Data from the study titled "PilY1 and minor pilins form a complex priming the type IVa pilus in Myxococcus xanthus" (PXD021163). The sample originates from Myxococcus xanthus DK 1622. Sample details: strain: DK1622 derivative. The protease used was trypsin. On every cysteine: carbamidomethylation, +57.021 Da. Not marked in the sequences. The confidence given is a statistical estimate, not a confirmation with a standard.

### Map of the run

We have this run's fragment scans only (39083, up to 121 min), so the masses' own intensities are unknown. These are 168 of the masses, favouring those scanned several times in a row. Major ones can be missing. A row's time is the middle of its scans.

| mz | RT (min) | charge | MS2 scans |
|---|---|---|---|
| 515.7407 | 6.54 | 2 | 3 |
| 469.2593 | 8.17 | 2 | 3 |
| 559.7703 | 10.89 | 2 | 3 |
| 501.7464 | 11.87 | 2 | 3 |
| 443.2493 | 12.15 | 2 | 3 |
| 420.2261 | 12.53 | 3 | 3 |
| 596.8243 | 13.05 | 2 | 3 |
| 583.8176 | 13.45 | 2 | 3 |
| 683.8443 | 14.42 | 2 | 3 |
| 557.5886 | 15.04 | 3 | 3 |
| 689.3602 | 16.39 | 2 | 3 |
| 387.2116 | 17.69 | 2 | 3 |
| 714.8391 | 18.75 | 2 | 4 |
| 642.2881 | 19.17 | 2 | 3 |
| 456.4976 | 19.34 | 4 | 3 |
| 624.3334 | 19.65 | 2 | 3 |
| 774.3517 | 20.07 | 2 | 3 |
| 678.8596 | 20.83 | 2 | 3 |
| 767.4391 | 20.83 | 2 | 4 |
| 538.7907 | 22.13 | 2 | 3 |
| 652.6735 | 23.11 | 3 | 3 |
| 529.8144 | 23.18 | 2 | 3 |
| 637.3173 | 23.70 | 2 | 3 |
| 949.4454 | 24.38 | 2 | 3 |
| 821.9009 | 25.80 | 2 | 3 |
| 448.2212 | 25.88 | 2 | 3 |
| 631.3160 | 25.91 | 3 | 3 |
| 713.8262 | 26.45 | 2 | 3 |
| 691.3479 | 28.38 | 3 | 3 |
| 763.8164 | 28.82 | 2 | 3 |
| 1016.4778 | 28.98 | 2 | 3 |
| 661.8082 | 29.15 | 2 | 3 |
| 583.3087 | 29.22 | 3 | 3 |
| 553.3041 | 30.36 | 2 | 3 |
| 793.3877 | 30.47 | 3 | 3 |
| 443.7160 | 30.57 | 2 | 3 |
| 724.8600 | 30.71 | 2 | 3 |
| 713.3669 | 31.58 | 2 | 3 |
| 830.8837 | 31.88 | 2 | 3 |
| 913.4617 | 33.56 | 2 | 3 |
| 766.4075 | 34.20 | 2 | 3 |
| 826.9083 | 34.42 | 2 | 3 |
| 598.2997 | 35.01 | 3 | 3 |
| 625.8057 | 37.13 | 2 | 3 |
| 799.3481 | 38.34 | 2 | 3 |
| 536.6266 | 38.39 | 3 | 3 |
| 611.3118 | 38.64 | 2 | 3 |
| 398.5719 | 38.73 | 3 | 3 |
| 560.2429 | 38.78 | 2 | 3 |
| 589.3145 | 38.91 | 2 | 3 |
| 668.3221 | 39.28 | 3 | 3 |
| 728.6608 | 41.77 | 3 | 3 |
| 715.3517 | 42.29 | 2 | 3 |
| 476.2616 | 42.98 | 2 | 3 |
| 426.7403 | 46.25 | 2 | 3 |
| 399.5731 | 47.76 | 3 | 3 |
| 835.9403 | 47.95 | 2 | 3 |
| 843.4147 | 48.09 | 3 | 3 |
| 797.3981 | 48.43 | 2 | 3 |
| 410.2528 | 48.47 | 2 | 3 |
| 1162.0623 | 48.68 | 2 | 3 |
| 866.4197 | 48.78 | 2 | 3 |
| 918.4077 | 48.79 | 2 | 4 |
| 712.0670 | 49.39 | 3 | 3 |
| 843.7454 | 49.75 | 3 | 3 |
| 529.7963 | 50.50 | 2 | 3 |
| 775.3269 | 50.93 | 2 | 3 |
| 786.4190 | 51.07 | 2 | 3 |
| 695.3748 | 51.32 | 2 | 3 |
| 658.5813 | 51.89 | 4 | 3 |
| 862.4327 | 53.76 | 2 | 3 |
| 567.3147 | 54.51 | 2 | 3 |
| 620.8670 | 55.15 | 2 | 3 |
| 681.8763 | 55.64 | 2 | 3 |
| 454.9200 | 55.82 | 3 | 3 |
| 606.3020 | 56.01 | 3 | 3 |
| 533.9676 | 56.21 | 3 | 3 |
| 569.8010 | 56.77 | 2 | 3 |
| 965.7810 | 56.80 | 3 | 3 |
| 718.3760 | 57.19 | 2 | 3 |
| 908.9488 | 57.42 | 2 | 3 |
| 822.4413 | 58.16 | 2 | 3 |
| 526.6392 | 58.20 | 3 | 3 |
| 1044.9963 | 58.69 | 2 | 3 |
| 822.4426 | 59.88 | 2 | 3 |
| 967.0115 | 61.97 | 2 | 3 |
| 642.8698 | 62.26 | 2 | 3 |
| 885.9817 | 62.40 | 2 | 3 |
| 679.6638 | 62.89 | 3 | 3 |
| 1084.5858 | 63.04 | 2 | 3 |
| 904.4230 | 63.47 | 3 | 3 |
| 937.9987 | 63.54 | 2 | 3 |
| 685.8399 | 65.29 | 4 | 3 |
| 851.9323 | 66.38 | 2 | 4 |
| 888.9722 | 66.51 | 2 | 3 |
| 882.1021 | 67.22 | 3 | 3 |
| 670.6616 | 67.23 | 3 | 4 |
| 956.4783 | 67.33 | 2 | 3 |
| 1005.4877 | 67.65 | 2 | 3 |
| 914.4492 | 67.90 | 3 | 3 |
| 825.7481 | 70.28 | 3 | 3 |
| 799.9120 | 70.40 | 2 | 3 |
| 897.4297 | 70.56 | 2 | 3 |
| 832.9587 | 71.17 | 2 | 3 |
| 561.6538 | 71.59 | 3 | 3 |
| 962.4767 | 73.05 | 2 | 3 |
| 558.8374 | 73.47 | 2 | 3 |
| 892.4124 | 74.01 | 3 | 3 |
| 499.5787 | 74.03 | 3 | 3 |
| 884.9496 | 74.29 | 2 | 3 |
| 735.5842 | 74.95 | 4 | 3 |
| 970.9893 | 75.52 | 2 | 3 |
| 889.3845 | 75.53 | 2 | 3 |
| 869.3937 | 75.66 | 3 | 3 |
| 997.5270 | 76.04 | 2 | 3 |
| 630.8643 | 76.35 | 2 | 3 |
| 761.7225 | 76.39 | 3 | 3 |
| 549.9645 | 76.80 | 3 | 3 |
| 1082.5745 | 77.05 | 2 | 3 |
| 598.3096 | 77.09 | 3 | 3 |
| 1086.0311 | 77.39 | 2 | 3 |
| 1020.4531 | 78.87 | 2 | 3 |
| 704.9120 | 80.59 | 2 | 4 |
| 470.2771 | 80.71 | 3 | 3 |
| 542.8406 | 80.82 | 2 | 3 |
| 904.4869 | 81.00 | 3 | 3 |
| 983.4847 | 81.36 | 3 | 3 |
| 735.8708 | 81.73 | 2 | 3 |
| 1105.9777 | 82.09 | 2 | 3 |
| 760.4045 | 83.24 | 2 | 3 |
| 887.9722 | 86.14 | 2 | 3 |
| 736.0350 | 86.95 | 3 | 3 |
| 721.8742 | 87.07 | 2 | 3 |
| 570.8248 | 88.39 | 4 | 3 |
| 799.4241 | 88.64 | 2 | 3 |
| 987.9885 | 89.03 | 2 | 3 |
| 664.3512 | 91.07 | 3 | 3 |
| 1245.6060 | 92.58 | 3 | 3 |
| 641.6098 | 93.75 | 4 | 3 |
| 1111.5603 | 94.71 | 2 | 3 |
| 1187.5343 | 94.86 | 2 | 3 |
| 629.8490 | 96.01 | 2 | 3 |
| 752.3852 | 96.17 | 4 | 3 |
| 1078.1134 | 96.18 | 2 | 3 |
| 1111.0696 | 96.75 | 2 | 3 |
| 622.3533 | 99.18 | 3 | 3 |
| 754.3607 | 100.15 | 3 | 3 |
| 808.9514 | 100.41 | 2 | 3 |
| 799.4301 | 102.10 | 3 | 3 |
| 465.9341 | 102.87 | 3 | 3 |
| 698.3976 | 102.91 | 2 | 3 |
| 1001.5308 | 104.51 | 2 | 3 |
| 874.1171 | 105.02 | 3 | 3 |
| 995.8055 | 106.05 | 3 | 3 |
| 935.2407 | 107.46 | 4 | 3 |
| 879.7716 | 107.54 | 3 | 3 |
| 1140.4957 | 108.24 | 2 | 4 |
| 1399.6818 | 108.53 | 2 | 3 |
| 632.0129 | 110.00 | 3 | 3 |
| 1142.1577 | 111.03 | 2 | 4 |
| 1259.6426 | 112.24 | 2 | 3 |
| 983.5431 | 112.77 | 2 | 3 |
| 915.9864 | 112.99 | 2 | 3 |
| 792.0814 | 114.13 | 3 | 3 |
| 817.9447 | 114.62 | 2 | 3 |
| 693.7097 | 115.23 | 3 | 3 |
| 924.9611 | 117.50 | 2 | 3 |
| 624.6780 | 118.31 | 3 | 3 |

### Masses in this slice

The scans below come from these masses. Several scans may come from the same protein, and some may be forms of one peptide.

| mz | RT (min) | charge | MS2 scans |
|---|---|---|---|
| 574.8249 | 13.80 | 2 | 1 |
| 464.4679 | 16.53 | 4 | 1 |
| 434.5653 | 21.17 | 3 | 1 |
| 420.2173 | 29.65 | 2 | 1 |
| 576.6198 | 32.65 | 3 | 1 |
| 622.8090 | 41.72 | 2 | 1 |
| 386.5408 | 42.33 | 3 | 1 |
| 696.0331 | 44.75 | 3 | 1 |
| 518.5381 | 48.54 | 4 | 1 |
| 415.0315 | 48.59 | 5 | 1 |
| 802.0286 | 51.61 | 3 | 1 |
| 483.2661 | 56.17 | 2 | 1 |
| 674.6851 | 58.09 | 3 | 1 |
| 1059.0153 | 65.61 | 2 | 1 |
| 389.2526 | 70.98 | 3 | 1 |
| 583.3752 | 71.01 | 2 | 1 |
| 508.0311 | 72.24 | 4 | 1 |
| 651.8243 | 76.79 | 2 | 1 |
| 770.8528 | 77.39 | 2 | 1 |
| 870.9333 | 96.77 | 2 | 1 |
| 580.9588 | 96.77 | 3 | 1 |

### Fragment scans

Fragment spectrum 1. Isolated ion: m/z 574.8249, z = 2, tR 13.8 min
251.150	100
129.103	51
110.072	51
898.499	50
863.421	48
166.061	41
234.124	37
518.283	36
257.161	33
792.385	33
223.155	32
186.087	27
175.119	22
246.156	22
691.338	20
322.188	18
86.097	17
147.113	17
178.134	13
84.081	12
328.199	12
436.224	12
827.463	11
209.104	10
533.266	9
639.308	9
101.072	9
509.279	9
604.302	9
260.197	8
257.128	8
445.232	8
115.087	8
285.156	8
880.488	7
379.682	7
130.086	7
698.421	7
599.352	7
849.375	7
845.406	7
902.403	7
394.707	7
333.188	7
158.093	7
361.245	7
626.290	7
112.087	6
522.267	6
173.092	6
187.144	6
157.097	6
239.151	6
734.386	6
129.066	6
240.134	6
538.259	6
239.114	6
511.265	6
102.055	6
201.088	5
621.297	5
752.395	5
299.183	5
Assignments: y1 = 147.113 | y2 = 260.197 | y3 = 361.245 | y5 = 599.352 | y6 = 698.421 | y7 = 827.463 | y8 = 898.499 | y9 2+ = 518.283 | b2 = 251.150 | b3 = 322.188 | b7 2+ = 394.707 | b8 2+ = 445.232 | y1-H2O = 129.103 | y1-NH3 = 130.086 | y8-H2O = 880.488 | y9-H2O 2+ = 509.279 | b8-H2O 2+ = 436.224 | a2 = 223.155 | internal AE-CO = 173.092 | internal AE = 201.088 | internal HA = 209.104 | internal TH = 239.114 | K-NH3 immonium = 84.081 | L/I immonium = 86.097 | E immonium = 102.055 | H immonium = 110.072
Peptide candidates: {"LHAEVTHTLK": "99%"}
Source protein: Aminopeptidase N (MXAN_5137, Q1D232)
Probable co-eluting peptide: GAGVATSAAESAR/2 at m/z 574.29, with b2 = 129.066 | y1 = 175.119 | b3 = 186.087 | y2 = 246.156 | b4 = 285.156 | y3 = 333.188 | y5 = 533.266 | y6 = 604.302 | y7 = 691.338 | y8 = 792.385 | y9 = 863.421

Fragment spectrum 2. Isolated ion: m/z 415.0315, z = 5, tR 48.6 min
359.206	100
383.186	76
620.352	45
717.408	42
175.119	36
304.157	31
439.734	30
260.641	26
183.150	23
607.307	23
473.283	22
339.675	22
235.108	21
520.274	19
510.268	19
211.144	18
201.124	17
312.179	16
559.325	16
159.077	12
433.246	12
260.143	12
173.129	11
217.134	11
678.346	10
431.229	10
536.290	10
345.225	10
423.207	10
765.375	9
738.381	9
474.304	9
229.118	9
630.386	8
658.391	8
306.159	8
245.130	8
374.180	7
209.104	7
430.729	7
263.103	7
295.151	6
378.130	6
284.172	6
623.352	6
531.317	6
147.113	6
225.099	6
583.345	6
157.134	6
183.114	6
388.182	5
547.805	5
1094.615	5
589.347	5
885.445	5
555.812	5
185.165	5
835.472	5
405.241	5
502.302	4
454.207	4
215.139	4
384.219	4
Assignments: y1 = 175.119 | y2 = 312.179 | y4 = 520.274 | y4 2+ = 260.641 | y5 = 607.307 | y5 2+ = 304.157 | y6 = 678.346 | y6 2+ = 339.675 | y7 = 765.375 | y8 2+ = 439.734 | b2 = 260.143 | b3 = 423.207 | b4 = 536.290 | b9 = 1094.615 | b9 2+ = 547.805 | y2-NH3 = 295.151 | y8-H2O 2+ = 430.729 | internal PLYG = 431.229 | internal LYGV = 433.246 | internal YLKP = 502.302
Peptide candidates: {"MKYLKPLYGVLSASHAHR": "99%"}
Source protein: Aminopeptidase N (MXAN_5137, Q1D232)

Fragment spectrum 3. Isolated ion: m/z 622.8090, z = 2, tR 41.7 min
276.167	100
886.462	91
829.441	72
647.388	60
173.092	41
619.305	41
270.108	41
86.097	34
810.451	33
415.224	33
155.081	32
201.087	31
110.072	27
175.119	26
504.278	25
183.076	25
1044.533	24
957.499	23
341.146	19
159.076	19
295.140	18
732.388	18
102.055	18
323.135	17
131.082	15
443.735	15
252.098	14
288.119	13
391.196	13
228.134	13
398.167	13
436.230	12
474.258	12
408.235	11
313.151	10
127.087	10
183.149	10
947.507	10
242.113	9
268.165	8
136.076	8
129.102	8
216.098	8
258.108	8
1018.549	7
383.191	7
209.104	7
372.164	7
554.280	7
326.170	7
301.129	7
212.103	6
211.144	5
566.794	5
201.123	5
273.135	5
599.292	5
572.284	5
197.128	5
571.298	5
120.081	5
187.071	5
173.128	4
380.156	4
Assignments: y1 = 175.119 | y2 = 276.167 | y3 = 391.196 | y4 = 504.278 | y5 = 619.305 | y6 = 732.388 | y7 = 829.441 | y7 2+ = 415.224 | y8 = 886.462 | y8 2+ = 443.735 | y9 = 957.499 | y10 = 1044.533 | b2 = 201.087 | b3 = 288.119 | b2-H2O = 183.076 | b3-H2O = 270.108 | b4-H2O = 341.146 | b5-H2O = 398.167 | a1 = 102.055 | a2 = 173.092 | internal GP-CO = 127.087 | internal AS-CO = 131.082 | internal GP = 155.081 | internal AS = 159.076 | internal PL-CO = 183.149 | internal PL = 211.144 | internal SAG = 216.098 | internal GPL = 268.165 | internal SAGP = 313.151 | internal PLD = 326.170 | internal GPLD = 383.191 | internal PLDLD = 554.280 | L/I immonium = 86.097
Peptide candidates: {"EASAGPLDLDTR": "99%"}
Source protein: Aminopeptidase N (MXAN_5137, Q1D232)

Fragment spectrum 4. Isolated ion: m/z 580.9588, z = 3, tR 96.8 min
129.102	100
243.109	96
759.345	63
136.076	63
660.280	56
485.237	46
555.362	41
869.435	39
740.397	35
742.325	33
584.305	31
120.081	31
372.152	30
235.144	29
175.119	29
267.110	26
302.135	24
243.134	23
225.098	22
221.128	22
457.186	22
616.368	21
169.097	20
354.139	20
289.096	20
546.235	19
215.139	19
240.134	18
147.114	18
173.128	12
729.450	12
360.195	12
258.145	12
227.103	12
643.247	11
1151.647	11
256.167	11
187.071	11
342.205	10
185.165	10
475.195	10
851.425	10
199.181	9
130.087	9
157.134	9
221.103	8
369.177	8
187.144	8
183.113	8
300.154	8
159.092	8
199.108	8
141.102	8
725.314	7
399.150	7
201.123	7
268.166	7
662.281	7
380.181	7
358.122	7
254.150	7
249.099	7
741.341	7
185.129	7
Assignments: y2 = 243.109 | y3 = 372.152 | y4 = 485.237 | y5 = 584.305 | y7 = 740.397 | y8 = 869.435 | b2 = 289.096 | b4 = 475.195 | b5 = 546.235 | b6 = 660.280 | b7 = 759.345 | y2-H2O = 225.098 | y3-H2O = 354.139 | y8-H2O = 851.425 | b3-H2O = 358.122 | b4-H2O = 457.186 | b6-NH3 = 643.247 | b7-H2O = 741.341 | b7-NH3 = 742.325 | internal EG = 187.071 | internal IE-CO = 215.139 | internal SVA-H2O = 240.134 | internal IE = 243.134 | internal EH-H2O = 249.099 | internal GVV = 256.167 | internal SVA = 258.145 | internal EH = 267.110 | internal IEG = 300.154 | internal VIE = 342.205
Peptide candidates: {"CQSVANVIEGVVLEHS": "99%"}
Source protein: Phosphate transport regulator (MXAN_2281, Q1DA21)

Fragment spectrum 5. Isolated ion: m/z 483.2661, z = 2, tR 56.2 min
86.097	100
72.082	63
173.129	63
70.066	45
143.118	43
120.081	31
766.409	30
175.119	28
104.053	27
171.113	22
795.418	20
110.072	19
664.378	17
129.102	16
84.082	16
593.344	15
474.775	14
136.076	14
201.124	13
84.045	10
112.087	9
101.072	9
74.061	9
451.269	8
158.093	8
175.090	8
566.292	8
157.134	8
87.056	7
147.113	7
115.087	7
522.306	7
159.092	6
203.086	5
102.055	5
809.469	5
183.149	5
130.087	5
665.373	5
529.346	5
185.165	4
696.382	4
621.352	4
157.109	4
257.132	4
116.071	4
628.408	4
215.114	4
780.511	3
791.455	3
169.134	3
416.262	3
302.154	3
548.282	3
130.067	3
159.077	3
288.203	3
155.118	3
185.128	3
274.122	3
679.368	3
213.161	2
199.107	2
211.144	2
Assignments: y1 = 175.119 | y2 = 288.203 | y4 = 522.306 | y5 = 593.344 | y6 = 664.378 | y7 = 795.418 | b2 = 171.113 | b3 = 302.154 | y1-H2O = 157.109 | y1-NH3 = 158.093 | a2 = 143.118 | internal AS = 159.077 | internal MA-CO = 175.090 | internal MA = 203.086 | internal MAA = 274.122 | V immonium = 72.082 | L/I immonium = 86.097 | M immonium = 104.053 | R-NH3 immonium = 112.087 | F immonium = 120.081
Peptide candidates: {"AVMAASFLR": "99%"}
Source protein: Aminopeptidase N (MXAN_5137, Q1D232)

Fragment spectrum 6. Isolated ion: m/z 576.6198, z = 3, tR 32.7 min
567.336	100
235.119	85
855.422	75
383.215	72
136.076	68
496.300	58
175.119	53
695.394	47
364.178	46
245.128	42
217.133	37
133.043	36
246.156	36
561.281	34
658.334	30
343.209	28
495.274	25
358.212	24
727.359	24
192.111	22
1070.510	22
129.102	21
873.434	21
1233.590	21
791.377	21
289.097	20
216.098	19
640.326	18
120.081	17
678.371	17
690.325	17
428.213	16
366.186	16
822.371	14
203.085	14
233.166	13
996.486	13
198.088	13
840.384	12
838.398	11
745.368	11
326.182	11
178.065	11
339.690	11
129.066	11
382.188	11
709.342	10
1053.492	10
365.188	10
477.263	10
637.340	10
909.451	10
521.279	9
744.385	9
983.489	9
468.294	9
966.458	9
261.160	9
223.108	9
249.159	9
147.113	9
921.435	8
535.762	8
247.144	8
Assignments: y1 = 175.119 | y2 = 246.156 | y3 = 383.215 | y3 2+ = 192.111 | y4 = 496.300 | y5 = 567.336 | y6 = 695.394 | y7 = 855.422 | y7 2+ = 428.213 | y8 = 983.489 | y9 = 1070.510 | y9 2+ = 535.762 | y10 = 1233.590 | b2 = 235.119 | b3 = 382.188 | b4 = 495.274 | b5 = 658.334 | b6 = 745.368 | b7 = 873.434 | y3-NH3 = 366.186 | y6-NH3 = 678.371 | y6-NH3 2+ = 339.690 | y7-NH3 = 838.398 | y8-NH3 = 966.458 | y9-NH3 = 1053.492 | b3-H2O = 364.178 | b4-H2O = 477.263 | b5-H2O = 640.326 | b6-H2O = 727.359 | internal PF-CO = 217.133 | internal FL-CO = 233.166 | internal PF = 245.128 | internal FL = 261.160 | internal QC = 289.097 | internal PFL = 358.212 | internal PFLY = 521.279 | F immonium = 120.081 | C(cam) immonium = 133.043 | Y immonium = 136.076
Peptide candidates: {"HPFLYSQCQAIHAR": "99%"}
Source protein: Aminopeptidase N (MXAN_5137, Q1D232)
Probable co-eluting peptide: GTGGSHELTVTESMPAR/3 at m/z 577.28, with b3 = 216.098 | y3 = 343.209 | y5 = 561.281 | y6 = 690.325 | y7 = 791.377 | b9 = 840.384

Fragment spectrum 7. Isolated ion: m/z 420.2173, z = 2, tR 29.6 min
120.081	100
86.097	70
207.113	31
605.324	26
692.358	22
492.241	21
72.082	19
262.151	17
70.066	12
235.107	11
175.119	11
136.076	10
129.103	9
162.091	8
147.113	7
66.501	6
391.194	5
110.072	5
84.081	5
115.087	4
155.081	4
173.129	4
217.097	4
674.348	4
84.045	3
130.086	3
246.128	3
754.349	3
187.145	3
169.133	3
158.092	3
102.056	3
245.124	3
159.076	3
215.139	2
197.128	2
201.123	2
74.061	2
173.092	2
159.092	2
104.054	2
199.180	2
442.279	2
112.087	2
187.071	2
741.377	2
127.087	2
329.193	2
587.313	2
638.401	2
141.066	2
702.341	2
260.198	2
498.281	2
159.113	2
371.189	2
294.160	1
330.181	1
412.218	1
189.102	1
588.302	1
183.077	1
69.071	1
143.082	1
Assignments: y1 = 175.119 | y2 = 262.151 | y3 = 391.194 | y4 = 492.241 | y5 = 605.324 | y6 = 692.358 | b2 = 235.107 | y1-NH3 = 158.092 | y2-NH3 = 245.124 | y5-H2O = 587.313 | y5-NH3 = 588.302 | y5-H2O 2+ = 294.160 | y6-H2O = 674.348 | b2-H2O = 217.097 | b3-H2O = 330.181 | a2 = 207.113 | internal SL-CO = 173.129 | internal LT-CO = 187.145 | internal LT-H2O = 197.128 | internal SL = 201.123 | internal LT = 215.139 | T immonium = 74.061 | E-H2O immonium = 84.045 | L/I immonium = 86.097 | E immonium = 102.056 | R-NH3 immonium = 112.087 | F immonium = 120.081
Peptide candidates: {"FSLTESR": "99%"}
Source protein: Aminopeptidase N (MXAN_5137, Q1D232)

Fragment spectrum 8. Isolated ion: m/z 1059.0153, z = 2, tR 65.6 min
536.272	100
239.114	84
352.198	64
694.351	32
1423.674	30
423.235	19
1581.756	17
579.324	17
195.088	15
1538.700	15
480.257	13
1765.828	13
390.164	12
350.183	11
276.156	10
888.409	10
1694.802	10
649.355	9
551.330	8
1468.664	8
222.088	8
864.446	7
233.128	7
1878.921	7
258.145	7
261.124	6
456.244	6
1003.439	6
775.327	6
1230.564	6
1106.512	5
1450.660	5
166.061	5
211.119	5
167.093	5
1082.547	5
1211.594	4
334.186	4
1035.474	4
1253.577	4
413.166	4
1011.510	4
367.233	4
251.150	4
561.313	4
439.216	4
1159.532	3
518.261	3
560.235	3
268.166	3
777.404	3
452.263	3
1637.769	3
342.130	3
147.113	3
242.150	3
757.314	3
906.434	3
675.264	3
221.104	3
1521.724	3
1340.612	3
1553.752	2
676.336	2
Assignments: y1 = 147.113 | y2 = 276.156 | y3 = 439.216 | y4 = 536.272 | y5 = 649.355 | y7 = 864.446 | y8 = 1011.510 | y9 = 1082.547 | y10 = 1211.594 | y12 = 1423.674 | y13 = 1538.700 | y14 = 1637.769 | y15 = 1694.802 | y16 = 1765.828 | y17 = 1878.921 | b2 = 239.114 | b3 = 352.198 | b4 = 423.235 | b5 = 480.257 | b6 = 579.324 | b7 = 694.351 | b9 = 906.434 | b10 = 1035.474 | b11 = 1106.512 | b12 = 1253.577 | b13 = 1340.612 | b14 = 1468.664 | b15 = 1581.756 | y2-H2O = 258.145 | y4-H2O = 518.261 | b2-H2O = 221.104 | b3-H2O = 334.186 | b6-H2O = 561.313 | b7-H2O = 676.336 | b14-H2O = 1450.660 | a2 = 211.119 | a5 = 452.263 | a6 = 551.330 | a15 = 1553.752 | internal PY-CO = 233.128 | internal QI = 242.150 | internal HL = 251.150 | internal PY = 261.124 | internal PDE = 342.130 | internal PYE = 390.164 | internal PDEA = 413.166 | internal PDEAF = 560.235
Peptide candidates: {"THLAGVDPDEAFSQIPYEK": "99%"}
Source protein: Aminopeptidase N (MXAN_5137, Q1D232)

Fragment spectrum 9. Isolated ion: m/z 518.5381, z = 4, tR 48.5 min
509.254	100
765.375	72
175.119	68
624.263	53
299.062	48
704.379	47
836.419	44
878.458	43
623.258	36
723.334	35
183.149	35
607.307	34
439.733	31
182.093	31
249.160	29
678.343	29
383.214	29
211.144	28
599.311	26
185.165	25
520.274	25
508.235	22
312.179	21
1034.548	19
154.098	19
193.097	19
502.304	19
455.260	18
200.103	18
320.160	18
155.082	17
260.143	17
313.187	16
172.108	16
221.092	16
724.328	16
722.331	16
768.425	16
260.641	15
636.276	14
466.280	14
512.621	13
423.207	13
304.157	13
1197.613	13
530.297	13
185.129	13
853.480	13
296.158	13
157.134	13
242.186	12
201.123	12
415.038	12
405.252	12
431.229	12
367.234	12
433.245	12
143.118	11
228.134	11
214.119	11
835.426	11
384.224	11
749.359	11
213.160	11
Same neutral mass as scan 2, at another charge and at about the same time. The peaks in common include that scan's y2, y4, y4 2+, y5, y5 2+, y6, y7 and y8 2+.
Assignments: y1 = 175.119 | y2 = 312.179 | y3 = 383.214 | y4 = 520.274 | y4 2+ = 260.641 | y5 = 607.307 | y5 2+ = 304.157 | y6 = 678.343 | y7 = 765.375 | y8 = 878.458 | y8 2+ = 439.733 | y10 = 1034.548 | y11 = 1197.613 | y11 2+ = 599.311 | y13 2+ = 704.379 | y14 2+ = 768.425 | y14 3+ = 512.621 | b2 = 260.143 | b3 = 423.207 | internal YGV = 320.160 | internal KYL = 405.252 | internal PLYG = 431.229 | internal LYGV = 433.245 | internal YLKP = 502.304 | internal PLYGV = 530.297
Peptide candidates: {"MKYLKPLYGVLSASHAHR": "99%"}
Source protein: Aminopeptidase N (MXAN_5137, Q1D232)

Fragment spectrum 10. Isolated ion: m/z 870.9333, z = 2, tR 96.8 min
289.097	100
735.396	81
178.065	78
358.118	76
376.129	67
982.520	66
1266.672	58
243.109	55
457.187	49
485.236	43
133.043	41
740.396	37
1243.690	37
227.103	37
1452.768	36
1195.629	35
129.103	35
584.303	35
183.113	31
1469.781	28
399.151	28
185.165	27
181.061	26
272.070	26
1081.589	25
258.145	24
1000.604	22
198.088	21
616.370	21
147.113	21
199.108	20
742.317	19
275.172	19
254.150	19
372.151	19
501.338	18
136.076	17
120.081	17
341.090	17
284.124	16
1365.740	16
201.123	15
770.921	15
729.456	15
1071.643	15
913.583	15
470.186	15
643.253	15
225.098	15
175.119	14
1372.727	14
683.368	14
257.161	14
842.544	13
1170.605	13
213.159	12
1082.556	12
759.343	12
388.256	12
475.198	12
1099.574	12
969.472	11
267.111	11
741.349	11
The same neutral mass as scan 4, in a different charge state and at about the same time. Recurring here: scan 4's b2, b4, b7, y2, y3, y4, y5 and y7.
Assignments: y2 = 243.109 | y3 = 372.151 | y4 = 485.236 | y5 = 584.303 | y6 = 683.368 | y7 = 740.396 | y9 = 982.520 | y10 = 1081.589 | y11 = 1195.629 | y12 = 1266.672 | y13 = 1365.740 | y14 = 1452.768 | b2 = 289.097 | b3 = 376.129 | b4 = 475.198 | b7 = 759.343 | y2-H2O = 225.098 | b2-NH3 = 272.070 | b3-H2O = 358.118 | b4-H2O = 457.187 | b6-NH3 = 643.253 | b7-NH3 = 742.317 | a1 = 133.043 | internal VI-CO = 185.165 | internal VI = 213.159 | internal SVA = 258.145 | internal EH = 267.111
Peptide candidates: {"CQSVANVIEGVVLEHS": "99%"}
Source protein: Phosphate transport regulator (MXAN_2281, Q1DA21)
Probable co-eluting peptide: ISAPEGDASALLDLIQK/2 at m/z 870.97, with y1 = 147.113 | b2 = 201.123 | y2 = 275.172 | y3 = 388.256 | y4 = 501.338 | y5 = 616.370 | y9 = 1000.604 | y10 = 1071.643 | y12 = 1243.690 | y13 = 1372.727 | y14 = 1469.781

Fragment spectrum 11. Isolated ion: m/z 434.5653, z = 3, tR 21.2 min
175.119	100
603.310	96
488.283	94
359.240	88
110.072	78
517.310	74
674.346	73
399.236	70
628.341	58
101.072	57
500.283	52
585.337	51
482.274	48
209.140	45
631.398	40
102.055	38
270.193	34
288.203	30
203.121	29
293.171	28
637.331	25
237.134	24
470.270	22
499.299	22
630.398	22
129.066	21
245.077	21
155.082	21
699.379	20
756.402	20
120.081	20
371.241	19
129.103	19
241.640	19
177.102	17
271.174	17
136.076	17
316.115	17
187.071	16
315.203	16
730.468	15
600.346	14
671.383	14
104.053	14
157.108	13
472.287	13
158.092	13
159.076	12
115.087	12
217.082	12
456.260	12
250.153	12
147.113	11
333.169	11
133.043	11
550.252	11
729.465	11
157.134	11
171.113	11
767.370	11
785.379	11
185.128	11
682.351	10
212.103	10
Assignments: y1 = 175.119 | y2 = 288.203 | y3 = 359.240 | y4 = 488.283 | y5 = 603.310 | y6 = 674.346 | b2 = 270.193 | b3 = 399.236 | b4 = 500.283 | b5 = 628.341 | b6 = 699.379 | y1-H2O = 157.108 | y1-NH3 = 158.092 | y2-NH3 = 271.174 | y4-H2O = 470.270 | y7-NH3 = 785.379 | b4-H2O = 482.274 | b4-H2O 2+ = 241.640 | b6-NH3 = 682.351 | a3 = 371.241 | a4 = 472.287 | a5 = 600.346 | a6 = 671.383 | internal AL-CO = 157.134 | internal AD-CO = 159.076 | internal AL = 185.128 | internal AD = 187.071 | internal DE-CO = 217.082 | internal DE = 245.077 | internal ADE = 316.115 | Q immonium = 101.072 | E immonium = 102.055
Peptide candidates: {"RLETQADEALR": "99%"}
Source protein: Phosphate transport regulator (MXAN_2281, Q1DA21)

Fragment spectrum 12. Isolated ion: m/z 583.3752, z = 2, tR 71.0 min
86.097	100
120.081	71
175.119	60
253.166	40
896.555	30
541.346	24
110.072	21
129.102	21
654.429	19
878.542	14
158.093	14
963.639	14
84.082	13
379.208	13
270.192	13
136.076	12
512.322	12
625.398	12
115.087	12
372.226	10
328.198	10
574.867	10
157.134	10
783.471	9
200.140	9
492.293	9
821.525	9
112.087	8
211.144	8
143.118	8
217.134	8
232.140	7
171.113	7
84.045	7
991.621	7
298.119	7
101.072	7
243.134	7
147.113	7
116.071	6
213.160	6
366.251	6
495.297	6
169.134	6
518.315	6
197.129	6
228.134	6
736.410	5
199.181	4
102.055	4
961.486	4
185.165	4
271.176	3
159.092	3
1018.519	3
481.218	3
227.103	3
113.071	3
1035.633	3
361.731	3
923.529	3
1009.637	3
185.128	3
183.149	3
Assignments: y1 = 175.119 | y5 = 541.346 | y5 2+ = 271.176 | y6 = 654.429 | y7 = 783.471 | y8 = 896.555 | b2 = 270.192 | b4 = 512.322 | b5 = 625.398 | b6 2+ = 361.731 | b7 = 821.525 | b8 = 878.542 | b9 = 991.621 | y1-NH3 = 158.093 | y3-NH3 = 328.198 | y9-NH3 = 1035.633 | y9-NH3 2+ = 518.315 | b2-NH3 = 253.166 | b3-NH3 = 366.251 | b4-NH3 = 495.297 | a9 = 963.639 | prec-NH3 2+ = 574.867 | internal GL-CO = 143.118 | internal PV-CO = 169.134 | internal GL = 171.113 | internal LP-CO = 183.149 | internal PV = 197.129 | internal LP = 211.144 | internal IE = 243.134 | E-H2O immonium = 84.045 | L/I immonium = 86.097 | E immonium = 102.055 | R-NH3 immonium = 112.087
Peptide candidates: {"LRIELPVGLR": "99%"}
Source protein: Aminopeptidase N (MXAN_5137, Q1D232)

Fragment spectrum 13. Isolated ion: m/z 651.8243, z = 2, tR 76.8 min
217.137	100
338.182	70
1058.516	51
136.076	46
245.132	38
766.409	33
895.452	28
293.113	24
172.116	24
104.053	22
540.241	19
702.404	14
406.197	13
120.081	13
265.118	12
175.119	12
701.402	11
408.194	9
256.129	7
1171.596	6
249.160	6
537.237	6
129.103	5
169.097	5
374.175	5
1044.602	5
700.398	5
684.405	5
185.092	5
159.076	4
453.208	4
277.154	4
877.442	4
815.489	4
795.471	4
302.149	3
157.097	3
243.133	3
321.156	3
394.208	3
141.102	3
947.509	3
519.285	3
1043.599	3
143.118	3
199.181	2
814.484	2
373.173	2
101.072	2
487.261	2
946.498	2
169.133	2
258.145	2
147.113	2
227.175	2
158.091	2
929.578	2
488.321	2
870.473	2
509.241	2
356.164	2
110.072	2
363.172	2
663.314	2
Assignments: y1 = 175.119 | y2 = 338.182 | y3 = 453.208 | y4 = 540.241 | y6 = 766.409 | y7 = 895.452 | y8 = 1058.516 | y9 = 1171.596 | b2 = 245.132 | b3 = 408.194 | b4 = 537.237 | y1-NH3 = 158.091 | y2-NH3 = 321.156 | y7-H2O = 877.442 | a2 = 217.137 | a4 = 509.241 | internal LL-CO = 199.181 | internal LL = 227.175 | internal EL = 243.133 | internal LY-CO = 249.160 | internal YE-CO = 265.118 | internal LY = 277.154 | internal YE = 293.113 | internal LYE = 406.197 | internal LYEL = 519.285 | M immonium = 104.053 | Y immonium = 136.076
Peptide candidates: {"MLYELLSDYR": "99%"}
Source protein: Phosphate transport regulator (MXAN_2281, Q1DA21)

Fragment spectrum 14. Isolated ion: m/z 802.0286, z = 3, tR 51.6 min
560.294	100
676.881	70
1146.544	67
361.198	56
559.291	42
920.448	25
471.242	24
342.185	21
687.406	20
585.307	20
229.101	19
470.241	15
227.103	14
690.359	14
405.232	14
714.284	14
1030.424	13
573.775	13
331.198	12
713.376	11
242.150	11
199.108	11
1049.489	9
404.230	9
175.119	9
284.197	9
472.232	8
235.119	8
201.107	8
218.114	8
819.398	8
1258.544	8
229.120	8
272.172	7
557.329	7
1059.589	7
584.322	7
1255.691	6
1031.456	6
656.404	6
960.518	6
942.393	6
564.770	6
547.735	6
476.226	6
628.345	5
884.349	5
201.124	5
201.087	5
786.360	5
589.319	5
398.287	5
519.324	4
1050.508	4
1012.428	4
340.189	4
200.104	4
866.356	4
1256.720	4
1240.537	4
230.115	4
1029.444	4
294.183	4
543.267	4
Assignments: y1 = 175.119 | y2 = 361.198 | y3 = 476.226 | y5 = 690.359 | y6 = 819.398 | y7 = 920.448 | y8 = 1049.489 | y9 = 1146.544 | y9 2+ = 573.775 | b2 = 229.120 | b8 = 942.393 | b11 = 1258.544 | y9-H2O 2+ = 564.770 | y17-NH3 2+ = 1031.456 | b11-H2O = 1240.537 | a2 = 201.124 | internal PHSYND = 714.284
Peptide candidates: {"LDPHSYNDSTQPETETLDWR": "99%"}
Source protein: Aminopeptidase N (MXAN_5137, Q1D232)

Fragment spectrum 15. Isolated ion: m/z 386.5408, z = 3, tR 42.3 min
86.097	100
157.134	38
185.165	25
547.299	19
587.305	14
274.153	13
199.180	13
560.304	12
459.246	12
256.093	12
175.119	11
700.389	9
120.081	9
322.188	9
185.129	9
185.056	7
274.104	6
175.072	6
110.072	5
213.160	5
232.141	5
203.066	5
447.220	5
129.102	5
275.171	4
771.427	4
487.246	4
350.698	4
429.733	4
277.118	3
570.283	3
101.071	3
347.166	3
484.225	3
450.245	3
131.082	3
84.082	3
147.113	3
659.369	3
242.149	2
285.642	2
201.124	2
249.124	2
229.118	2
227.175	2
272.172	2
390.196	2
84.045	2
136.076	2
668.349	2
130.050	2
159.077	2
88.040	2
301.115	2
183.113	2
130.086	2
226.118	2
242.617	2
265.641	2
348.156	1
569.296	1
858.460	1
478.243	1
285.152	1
Assignments: y1 = 175.119 | y2 = 322.188 | y3 = 459.246 | y4 = 587.305 | y5 = 700.389 | y5 2+ = 350.698 | y6 = 771.427 | y7 = 858.460 | y7 2+ = 429.733 | y8 2+ = 487.246 | b2 = 185.129 | y4-H2O = 569.296 | y4-NH3 = 570.283 | y4-NH3 2+ = 285.642 | y8-H2O 2+ = 478.243 | a2 = 157.134 | internal SA-CO = 131.082 | internal SA = 159.077 | internal DS-CO = 175.072 | internal DS-H2O = 185.056 | internal LD-CO = 201.124 | internal DS = 203.066 | internal LD = 229.118 | internal LQ = 242.149 | internal DSA-H2O = 256.093 | internal DSA = 274.104 | internal ALQH = 450.245 | Q-NH3 immonium = 84.045 | L/I immonium = 86.097 | D immonium = 88.040 | Q immonium = 101.071 | H immonium = 110.072 | F immonium = 120.081
Peptide candidates: {"ALDSALQHFR": "99%"}
Source protein: Aminopeptidase N (MXAN_5137, Q1D232)

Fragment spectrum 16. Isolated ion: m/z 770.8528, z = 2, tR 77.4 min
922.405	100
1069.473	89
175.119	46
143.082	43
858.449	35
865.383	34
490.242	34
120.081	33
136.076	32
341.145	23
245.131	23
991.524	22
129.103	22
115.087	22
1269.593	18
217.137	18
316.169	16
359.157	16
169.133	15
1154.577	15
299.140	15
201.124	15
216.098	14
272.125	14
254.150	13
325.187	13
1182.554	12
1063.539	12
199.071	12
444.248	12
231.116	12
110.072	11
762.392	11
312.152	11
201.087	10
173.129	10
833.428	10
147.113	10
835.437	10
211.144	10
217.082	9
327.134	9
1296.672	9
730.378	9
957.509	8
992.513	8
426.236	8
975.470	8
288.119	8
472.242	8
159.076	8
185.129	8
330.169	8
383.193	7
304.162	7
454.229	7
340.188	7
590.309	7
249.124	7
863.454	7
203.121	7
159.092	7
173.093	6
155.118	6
Assignments: y1 = 175.119 | y2 = 304.162 | y3 = 490.242 | y6 = 865.383 | y7 = 922.405 | y8 = 1069.473 | y9 = 1182.554 | y10 = 1269.593 | b2 = 143.082 | b3 = 272.125 | b4 = 359.157 | b5 = 472.242 | b4-H2O = 341.145 | b5-H2O = 454.229 | a2 = 115.087 | a5 = 444.248 | internal AE-CO = 173.093 | internal SL-CO = 173.129 | internal ES-H2O = 199.071 | internal AE = 201.087 | internal SL = 201.124 | internal ES = 217.082 | internal AES = 288.119 | internal ESL = 330.169 | F immonium = 120.081 | Y immonium = 136.076 | W immonium = 159.092
Peptide candidates: {"AAESLFGPYDWER": "90%"}
Source protein: Aminopeptidase N (MXAN_5137, Q1D232)

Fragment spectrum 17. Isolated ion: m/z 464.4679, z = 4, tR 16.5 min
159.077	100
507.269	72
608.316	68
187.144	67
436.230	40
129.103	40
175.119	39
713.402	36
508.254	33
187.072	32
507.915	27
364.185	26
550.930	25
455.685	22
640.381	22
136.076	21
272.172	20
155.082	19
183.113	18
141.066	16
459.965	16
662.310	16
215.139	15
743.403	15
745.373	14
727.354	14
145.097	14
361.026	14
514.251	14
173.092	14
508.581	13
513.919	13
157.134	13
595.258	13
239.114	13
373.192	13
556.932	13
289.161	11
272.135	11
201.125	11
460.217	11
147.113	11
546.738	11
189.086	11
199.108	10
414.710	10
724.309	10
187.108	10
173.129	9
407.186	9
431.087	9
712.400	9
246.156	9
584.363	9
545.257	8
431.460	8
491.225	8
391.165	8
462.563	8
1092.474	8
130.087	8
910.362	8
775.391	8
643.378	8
Assignments: y1 = 175.119 | y2 = 289.161 | y3 = 436.230 | y4 = 507.269 | y5 = 608.316 | y6 = 745.373 | y6 2+ = 373.192 | y13 3+ = 513.919 | y14 3+ = 556.932 | b2 = 187.072 | b7 2+ = 391.165 | b8 = 910.362 | b8 2+ = 455.685 | y2-NH3 = 272.135 | y6-H2O 2+ = 364.185 | y7-H2O 2+ = 414.710 | b10-H2O = 1092.474 | b10-H2O 2+ = 546.738 | a2 = 159.077 | prec-H2O 4+ = 459.965 | prec-NH3 4+ = 460.217 | internal TA-CO = 145.097 | internal TA-H2O = 155.082 | internal TA = 173.092 | internal VT-CO = 173.129 | internal VT-H2O = 183.113 | internal VT = 201.125 | internal TH = 239.114 | y13 3+ 13C = 514.251
Peptide candidates: {"DAEHRGDEVTHTAFNR": "99%"}
Source protein: Phosphate transport regulator (MXAN_2281, Q1DA21)

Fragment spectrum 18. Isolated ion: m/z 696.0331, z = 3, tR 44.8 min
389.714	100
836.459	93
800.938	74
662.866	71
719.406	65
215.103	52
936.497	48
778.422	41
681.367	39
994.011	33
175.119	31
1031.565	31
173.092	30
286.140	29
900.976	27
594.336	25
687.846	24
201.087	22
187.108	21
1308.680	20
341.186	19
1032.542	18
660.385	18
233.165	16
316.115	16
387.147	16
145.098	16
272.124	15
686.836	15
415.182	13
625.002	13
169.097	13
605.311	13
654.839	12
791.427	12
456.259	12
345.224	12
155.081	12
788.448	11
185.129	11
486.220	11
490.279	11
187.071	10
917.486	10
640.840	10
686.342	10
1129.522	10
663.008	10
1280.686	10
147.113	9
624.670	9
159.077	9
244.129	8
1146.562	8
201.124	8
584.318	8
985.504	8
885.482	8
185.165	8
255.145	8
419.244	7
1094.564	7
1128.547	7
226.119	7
Assignments: y1 = 175.119 | y4 = 456.259 | y6 = 584.318 | y7 = 681.367 | y7 2+ = 341.186 | y8 = 778.422 | y8 2+ = 389.714 | y11 = 1031.565 | y12 2+ = 594.336 | y13 2+ = 662.866 | y14 2+ = 719.406 | y15 2+ = 800.938 | y16 2+ = 836.459 | y17 2+ = 900.976 | y18 2+ = 936.497 | y18 3+ = 624.670 | y19 2+ = 994.011 | y19 3+ = 663.008 | b2 = 215.103 | b3 = 286.140 | b4 = 415.182 | b5 = 486.220 | b11 2+ = 605.311 | b12 = 1308.680 | b12 2+ = 654.839 | y2-NH3 = 255.145 | y10-NH3 = 917.486 | y19-NH3 2+ = 985.504 | a2 = 187.108 | internal PG = 155.081 | internal DA-CO = 159.077 | internal AP = 169.097 | internal AE-CO = 173.092 | internal DA = 187.071 | internal AE = 201.087 | internal PGA = 226.119 | internal AEA = 272.124 | internal DAE = 316.115 | y18 3+ 13C = 625.002
Peptide candidates: {"VDAEAYLHRPGVPPGAPSPR": "99%"}
Source protein: Aminopeptidase N (MXAN_5137, Q1D232)

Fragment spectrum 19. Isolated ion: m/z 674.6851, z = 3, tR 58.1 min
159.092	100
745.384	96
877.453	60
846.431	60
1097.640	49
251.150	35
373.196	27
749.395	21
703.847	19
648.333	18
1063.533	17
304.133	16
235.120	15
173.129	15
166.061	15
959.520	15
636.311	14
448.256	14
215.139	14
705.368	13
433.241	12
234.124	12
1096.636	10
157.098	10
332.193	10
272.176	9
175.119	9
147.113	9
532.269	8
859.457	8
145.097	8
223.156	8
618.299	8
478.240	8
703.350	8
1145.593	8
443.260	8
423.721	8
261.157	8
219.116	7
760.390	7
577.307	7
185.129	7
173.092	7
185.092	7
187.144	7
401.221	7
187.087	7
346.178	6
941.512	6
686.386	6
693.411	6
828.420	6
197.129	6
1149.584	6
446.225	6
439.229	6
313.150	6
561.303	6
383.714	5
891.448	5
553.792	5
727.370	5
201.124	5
Assignments: y1 = 147.113 | y3 = 261.157 | y4 = 332.193 | y5 = 433.241 | y6 = 561.303 | y7 = 648.333 | y8 = 745.384 | y8 2+ = 373.196 | y9 = 846.431 | y9 2+ = 423.721 | y10 = 959.520 | y11 = 1145.593 | b2 = 173.092 | b5 = 478.240 | b7 = 636.311 | b8 = 749.395 | b9 = 877.453 | b9 2+ = 439.229 | b10 = 1063.533 | b10 2+ = 532.269 | y8-H2O = 727.370 | y9-H2O = 828.420 | y10-H2O = 941.512 | b7-H2O = 618.299 | a2 = 145.097 | internal PS-CO = 157.098 | internal PS = 185.092 | internal AL = 185.129 | internal LT-CO = 187.144 | internal LT-H2O = 197.129 | internal LT = 215.139 | internal PH = 235.120 | internal PSQ = 313.150 | internal WLT = 401.221 | internal PHASAL = 577.307 | W immonium = 159.092
Peptide candidates: {"TAPHASALQWLTPSQTAGGK": "99%"}
Source protein: Aminopeptidase N (MXAN_5137, Q1D232)

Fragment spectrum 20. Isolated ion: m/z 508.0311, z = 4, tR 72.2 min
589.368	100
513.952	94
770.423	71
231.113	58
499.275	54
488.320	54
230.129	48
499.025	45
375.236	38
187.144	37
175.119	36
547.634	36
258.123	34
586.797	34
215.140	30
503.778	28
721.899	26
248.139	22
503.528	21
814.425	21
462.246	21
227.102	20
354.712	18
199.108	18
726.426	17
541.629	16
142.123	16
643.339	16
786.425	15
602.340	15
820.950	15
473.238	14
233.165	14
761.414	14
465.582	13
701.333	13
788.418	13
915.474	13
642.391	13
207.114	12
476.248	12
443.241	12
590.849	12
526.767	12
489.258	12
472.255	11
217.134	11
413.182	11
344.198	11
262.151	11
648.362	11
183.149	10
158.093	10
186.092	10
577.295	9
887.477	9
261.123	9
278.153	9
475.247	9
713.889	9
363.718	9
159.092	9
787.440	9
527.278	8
Assignments: y1 = 175.119 | y2 = 262.151 | y3 = 375.236 | y4 = 488.320 | y5 = 589.368 | y6 = 726.426 | y6 2+ = 363.718 | y10 2+ = 590.849 | y11 2+ = 648.362 | y12 2+ = 721.899 | y13 2+ = 770.423 | y13 3+ = 513.952 | y14 2+ = 820.950 | y14 3+ = 547.634 | y1-NH3 = 158.093 | y6-H2O 2+ = 354.712 | y13-H2O 2+ = 761.414 | b2-H2O = 258.123 | b4-H2O = 472.255 | b4-NH3 = 473.238 | b10-H2O 2+ = 586.797 | b11-H2O 2+ = 643.339 | a2 = 248.139 | prec-H2O 4+ = 503.528 | prec-NH3 4+ = 503.778 | internal IT-CO = 187.144 | internal TP = 199.108 | internal IT = 215.140 | internal PFDRGQ = 701.333
Peptide candidates: {"QFITPFDRGQIHTLLSR": "99%"}
Source protein: Phosphate transport regulator (MXAN_2281, Q1DA21)

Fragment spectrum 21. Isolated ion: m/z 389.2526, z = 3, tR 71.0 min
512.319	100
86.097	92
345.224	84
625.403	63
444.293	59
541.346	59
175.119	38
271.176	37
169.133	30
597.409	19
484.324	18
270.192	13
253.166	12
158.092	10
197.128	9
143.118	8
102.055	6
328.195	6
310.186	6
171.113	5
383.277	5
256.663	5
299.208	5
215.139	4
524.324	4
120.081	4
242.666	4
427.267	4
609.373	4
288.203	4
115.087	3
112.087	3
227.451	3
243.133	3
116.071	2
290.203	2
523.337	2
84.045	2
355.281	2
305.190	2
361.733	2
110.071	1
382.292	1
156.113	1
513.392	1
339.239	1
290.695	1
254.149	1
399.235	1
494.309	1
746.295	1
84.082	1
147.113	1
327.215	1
Same neutral mass as scan 12, in a different charge state and at about the same time. Recurring here: that scan's b2, b4, b5, b6 2+, y1, y5 and y5 2+.
Assignments: y1 = 175.119 | y2 = 288.203 | y3 = 345.224 | y4 = 444.293 | y5 = 541.346 | y5 2+ = 271.176 | b2 = 270.192 | b3 = 383.277 | b4 = 512.319 | b4 2+ = 256.663 | b5 = 625.403 | b6 2+ = 361.733 | y1-NH3 = 158.092 | y3-H2O = 327.215 | y3-NH3 = 328.195 | y4-NH3 = 427.267 | y5-NH3 = 524.324 | b2-NH3 = 253.166 | b4-H2O = 494.309 | a3 = 355.281 | a4 = 484.324 | a5 = 597.409 | internal GL-CO = 143.118 | internal PV-CO = 169.133 | internal GL = 171.113 | internal PV = 197.128 | internal IE-CO = 215.139 | internal IE = 243.133 | internal PVG = 254.149 | internal RIE = 399.235 | E-H2O immonium = 84.045 | L/I immonium = 86.097 | E immonium = 102.055 | R-NH3 immonium = 112.087
Peptide candidates: {"LRIELPVGLR": "99%"}
Source protein: Aminopeptidase N (MXAN_5137, Q1D232)

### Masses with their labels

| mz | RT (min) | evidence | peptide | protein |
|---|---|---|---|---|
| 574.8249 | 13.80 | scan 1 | LHAEVTHTLK | Aminopeptidase N (Q1D232) |
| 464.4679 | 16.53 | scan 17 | DAEHRGDEVTHTAFNR | Phosphate transport regulator (Q1DA21) |
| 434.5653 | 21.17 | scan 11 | RLETQADEALR | Phosphate transport regulator (Q1DA21) |
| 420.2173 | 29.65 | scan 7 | FSLTESR | Aminopeptidase N (Q1D232) |
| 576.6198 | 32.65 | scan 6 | HPFLYSQCQAIHAR | Aminopeptidase N (Q1D232) |
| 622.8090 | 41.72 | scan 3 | EASAGPLDLDTR | Aminopeptidase N (Q1D232) |
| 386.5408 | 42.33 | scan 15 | ALDSALQHFR | Aminopeptidase N (Q1D232) |
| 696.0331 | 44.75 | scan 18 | VDAEAYLHRPGVPPGAPSPR | Aminopeptidase N (Q1D232) |
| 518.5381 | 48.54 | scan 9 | MKYLKPLYGVLSASHAHR | Aminopeptidase N (Q1D232) |
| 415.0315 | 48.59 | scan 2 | MKYLKPLYGVLSASHAHR | Aminopeptidase N (Q1D232) |
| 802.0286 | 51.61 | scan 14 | LDPHSYNDSTQPETETLDWR | Aminopeptidase N (Q1D232) |
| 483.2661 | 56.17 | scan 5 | AVMAASFLR | Aminopeptidase N (Q1D232) |
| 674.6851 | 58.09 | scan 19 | TAPHASALQWLTPSQTAGGK | Aminopeptidase N (Q1D232) |
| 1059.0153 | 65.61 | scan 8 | THLAGVDPDEAFSQIPYEK | Aminopeptidase N (Q1D232) |
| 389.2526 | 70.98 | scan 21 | LRIELPVGLR | Aminopeptidase N (Q1D232) |
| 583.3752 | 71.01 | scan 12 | LRIELPVGLR | Aminopeptidase N (Q1D232) |
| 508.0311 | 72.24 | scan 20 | QFITPFDRGQIHTLLSR | Phosphate transport regulator (Q1DA21) |
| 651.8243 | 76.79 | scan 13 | MLYELLSDYR | Phosphate transport regulator (Q1DA21) |
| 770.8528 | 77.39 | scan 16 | AAESLFGPYDWER | Aminopeptidase N (Q1D232) |
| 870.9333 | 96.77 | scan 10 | CQSVANVIEGVVLEHS | Phosphate transport regulator (Q1DA21) |
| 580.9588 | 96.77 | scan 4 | CQSVANVIEGVVLEHS | Phosphate transport regulator (Q1DA21) |

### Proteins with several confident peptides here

- Scans 1, 2, 3, 5, 6, 7, 8, 9, 12, 14, 15, 16, 18, 19 and 21: 13 peptides of Aminopeptidase N (MXAN_5137, Q1D232). These scans cover residues 4-23, 33-54, 84-93, 101-134, 161-169, 233-245, 338-347, 357-375, 428-447, 498-504 and 538-555 of its 584 residues.
- Scans 4, 10, 11, 13, 17 and 20: 5 peptides of Phosphate transport regulator (MXAN_2281, Q1DA21). These scans cover residues 29-38, 49-64, 68-84, 150-160 and 193-208 of its 208 residues.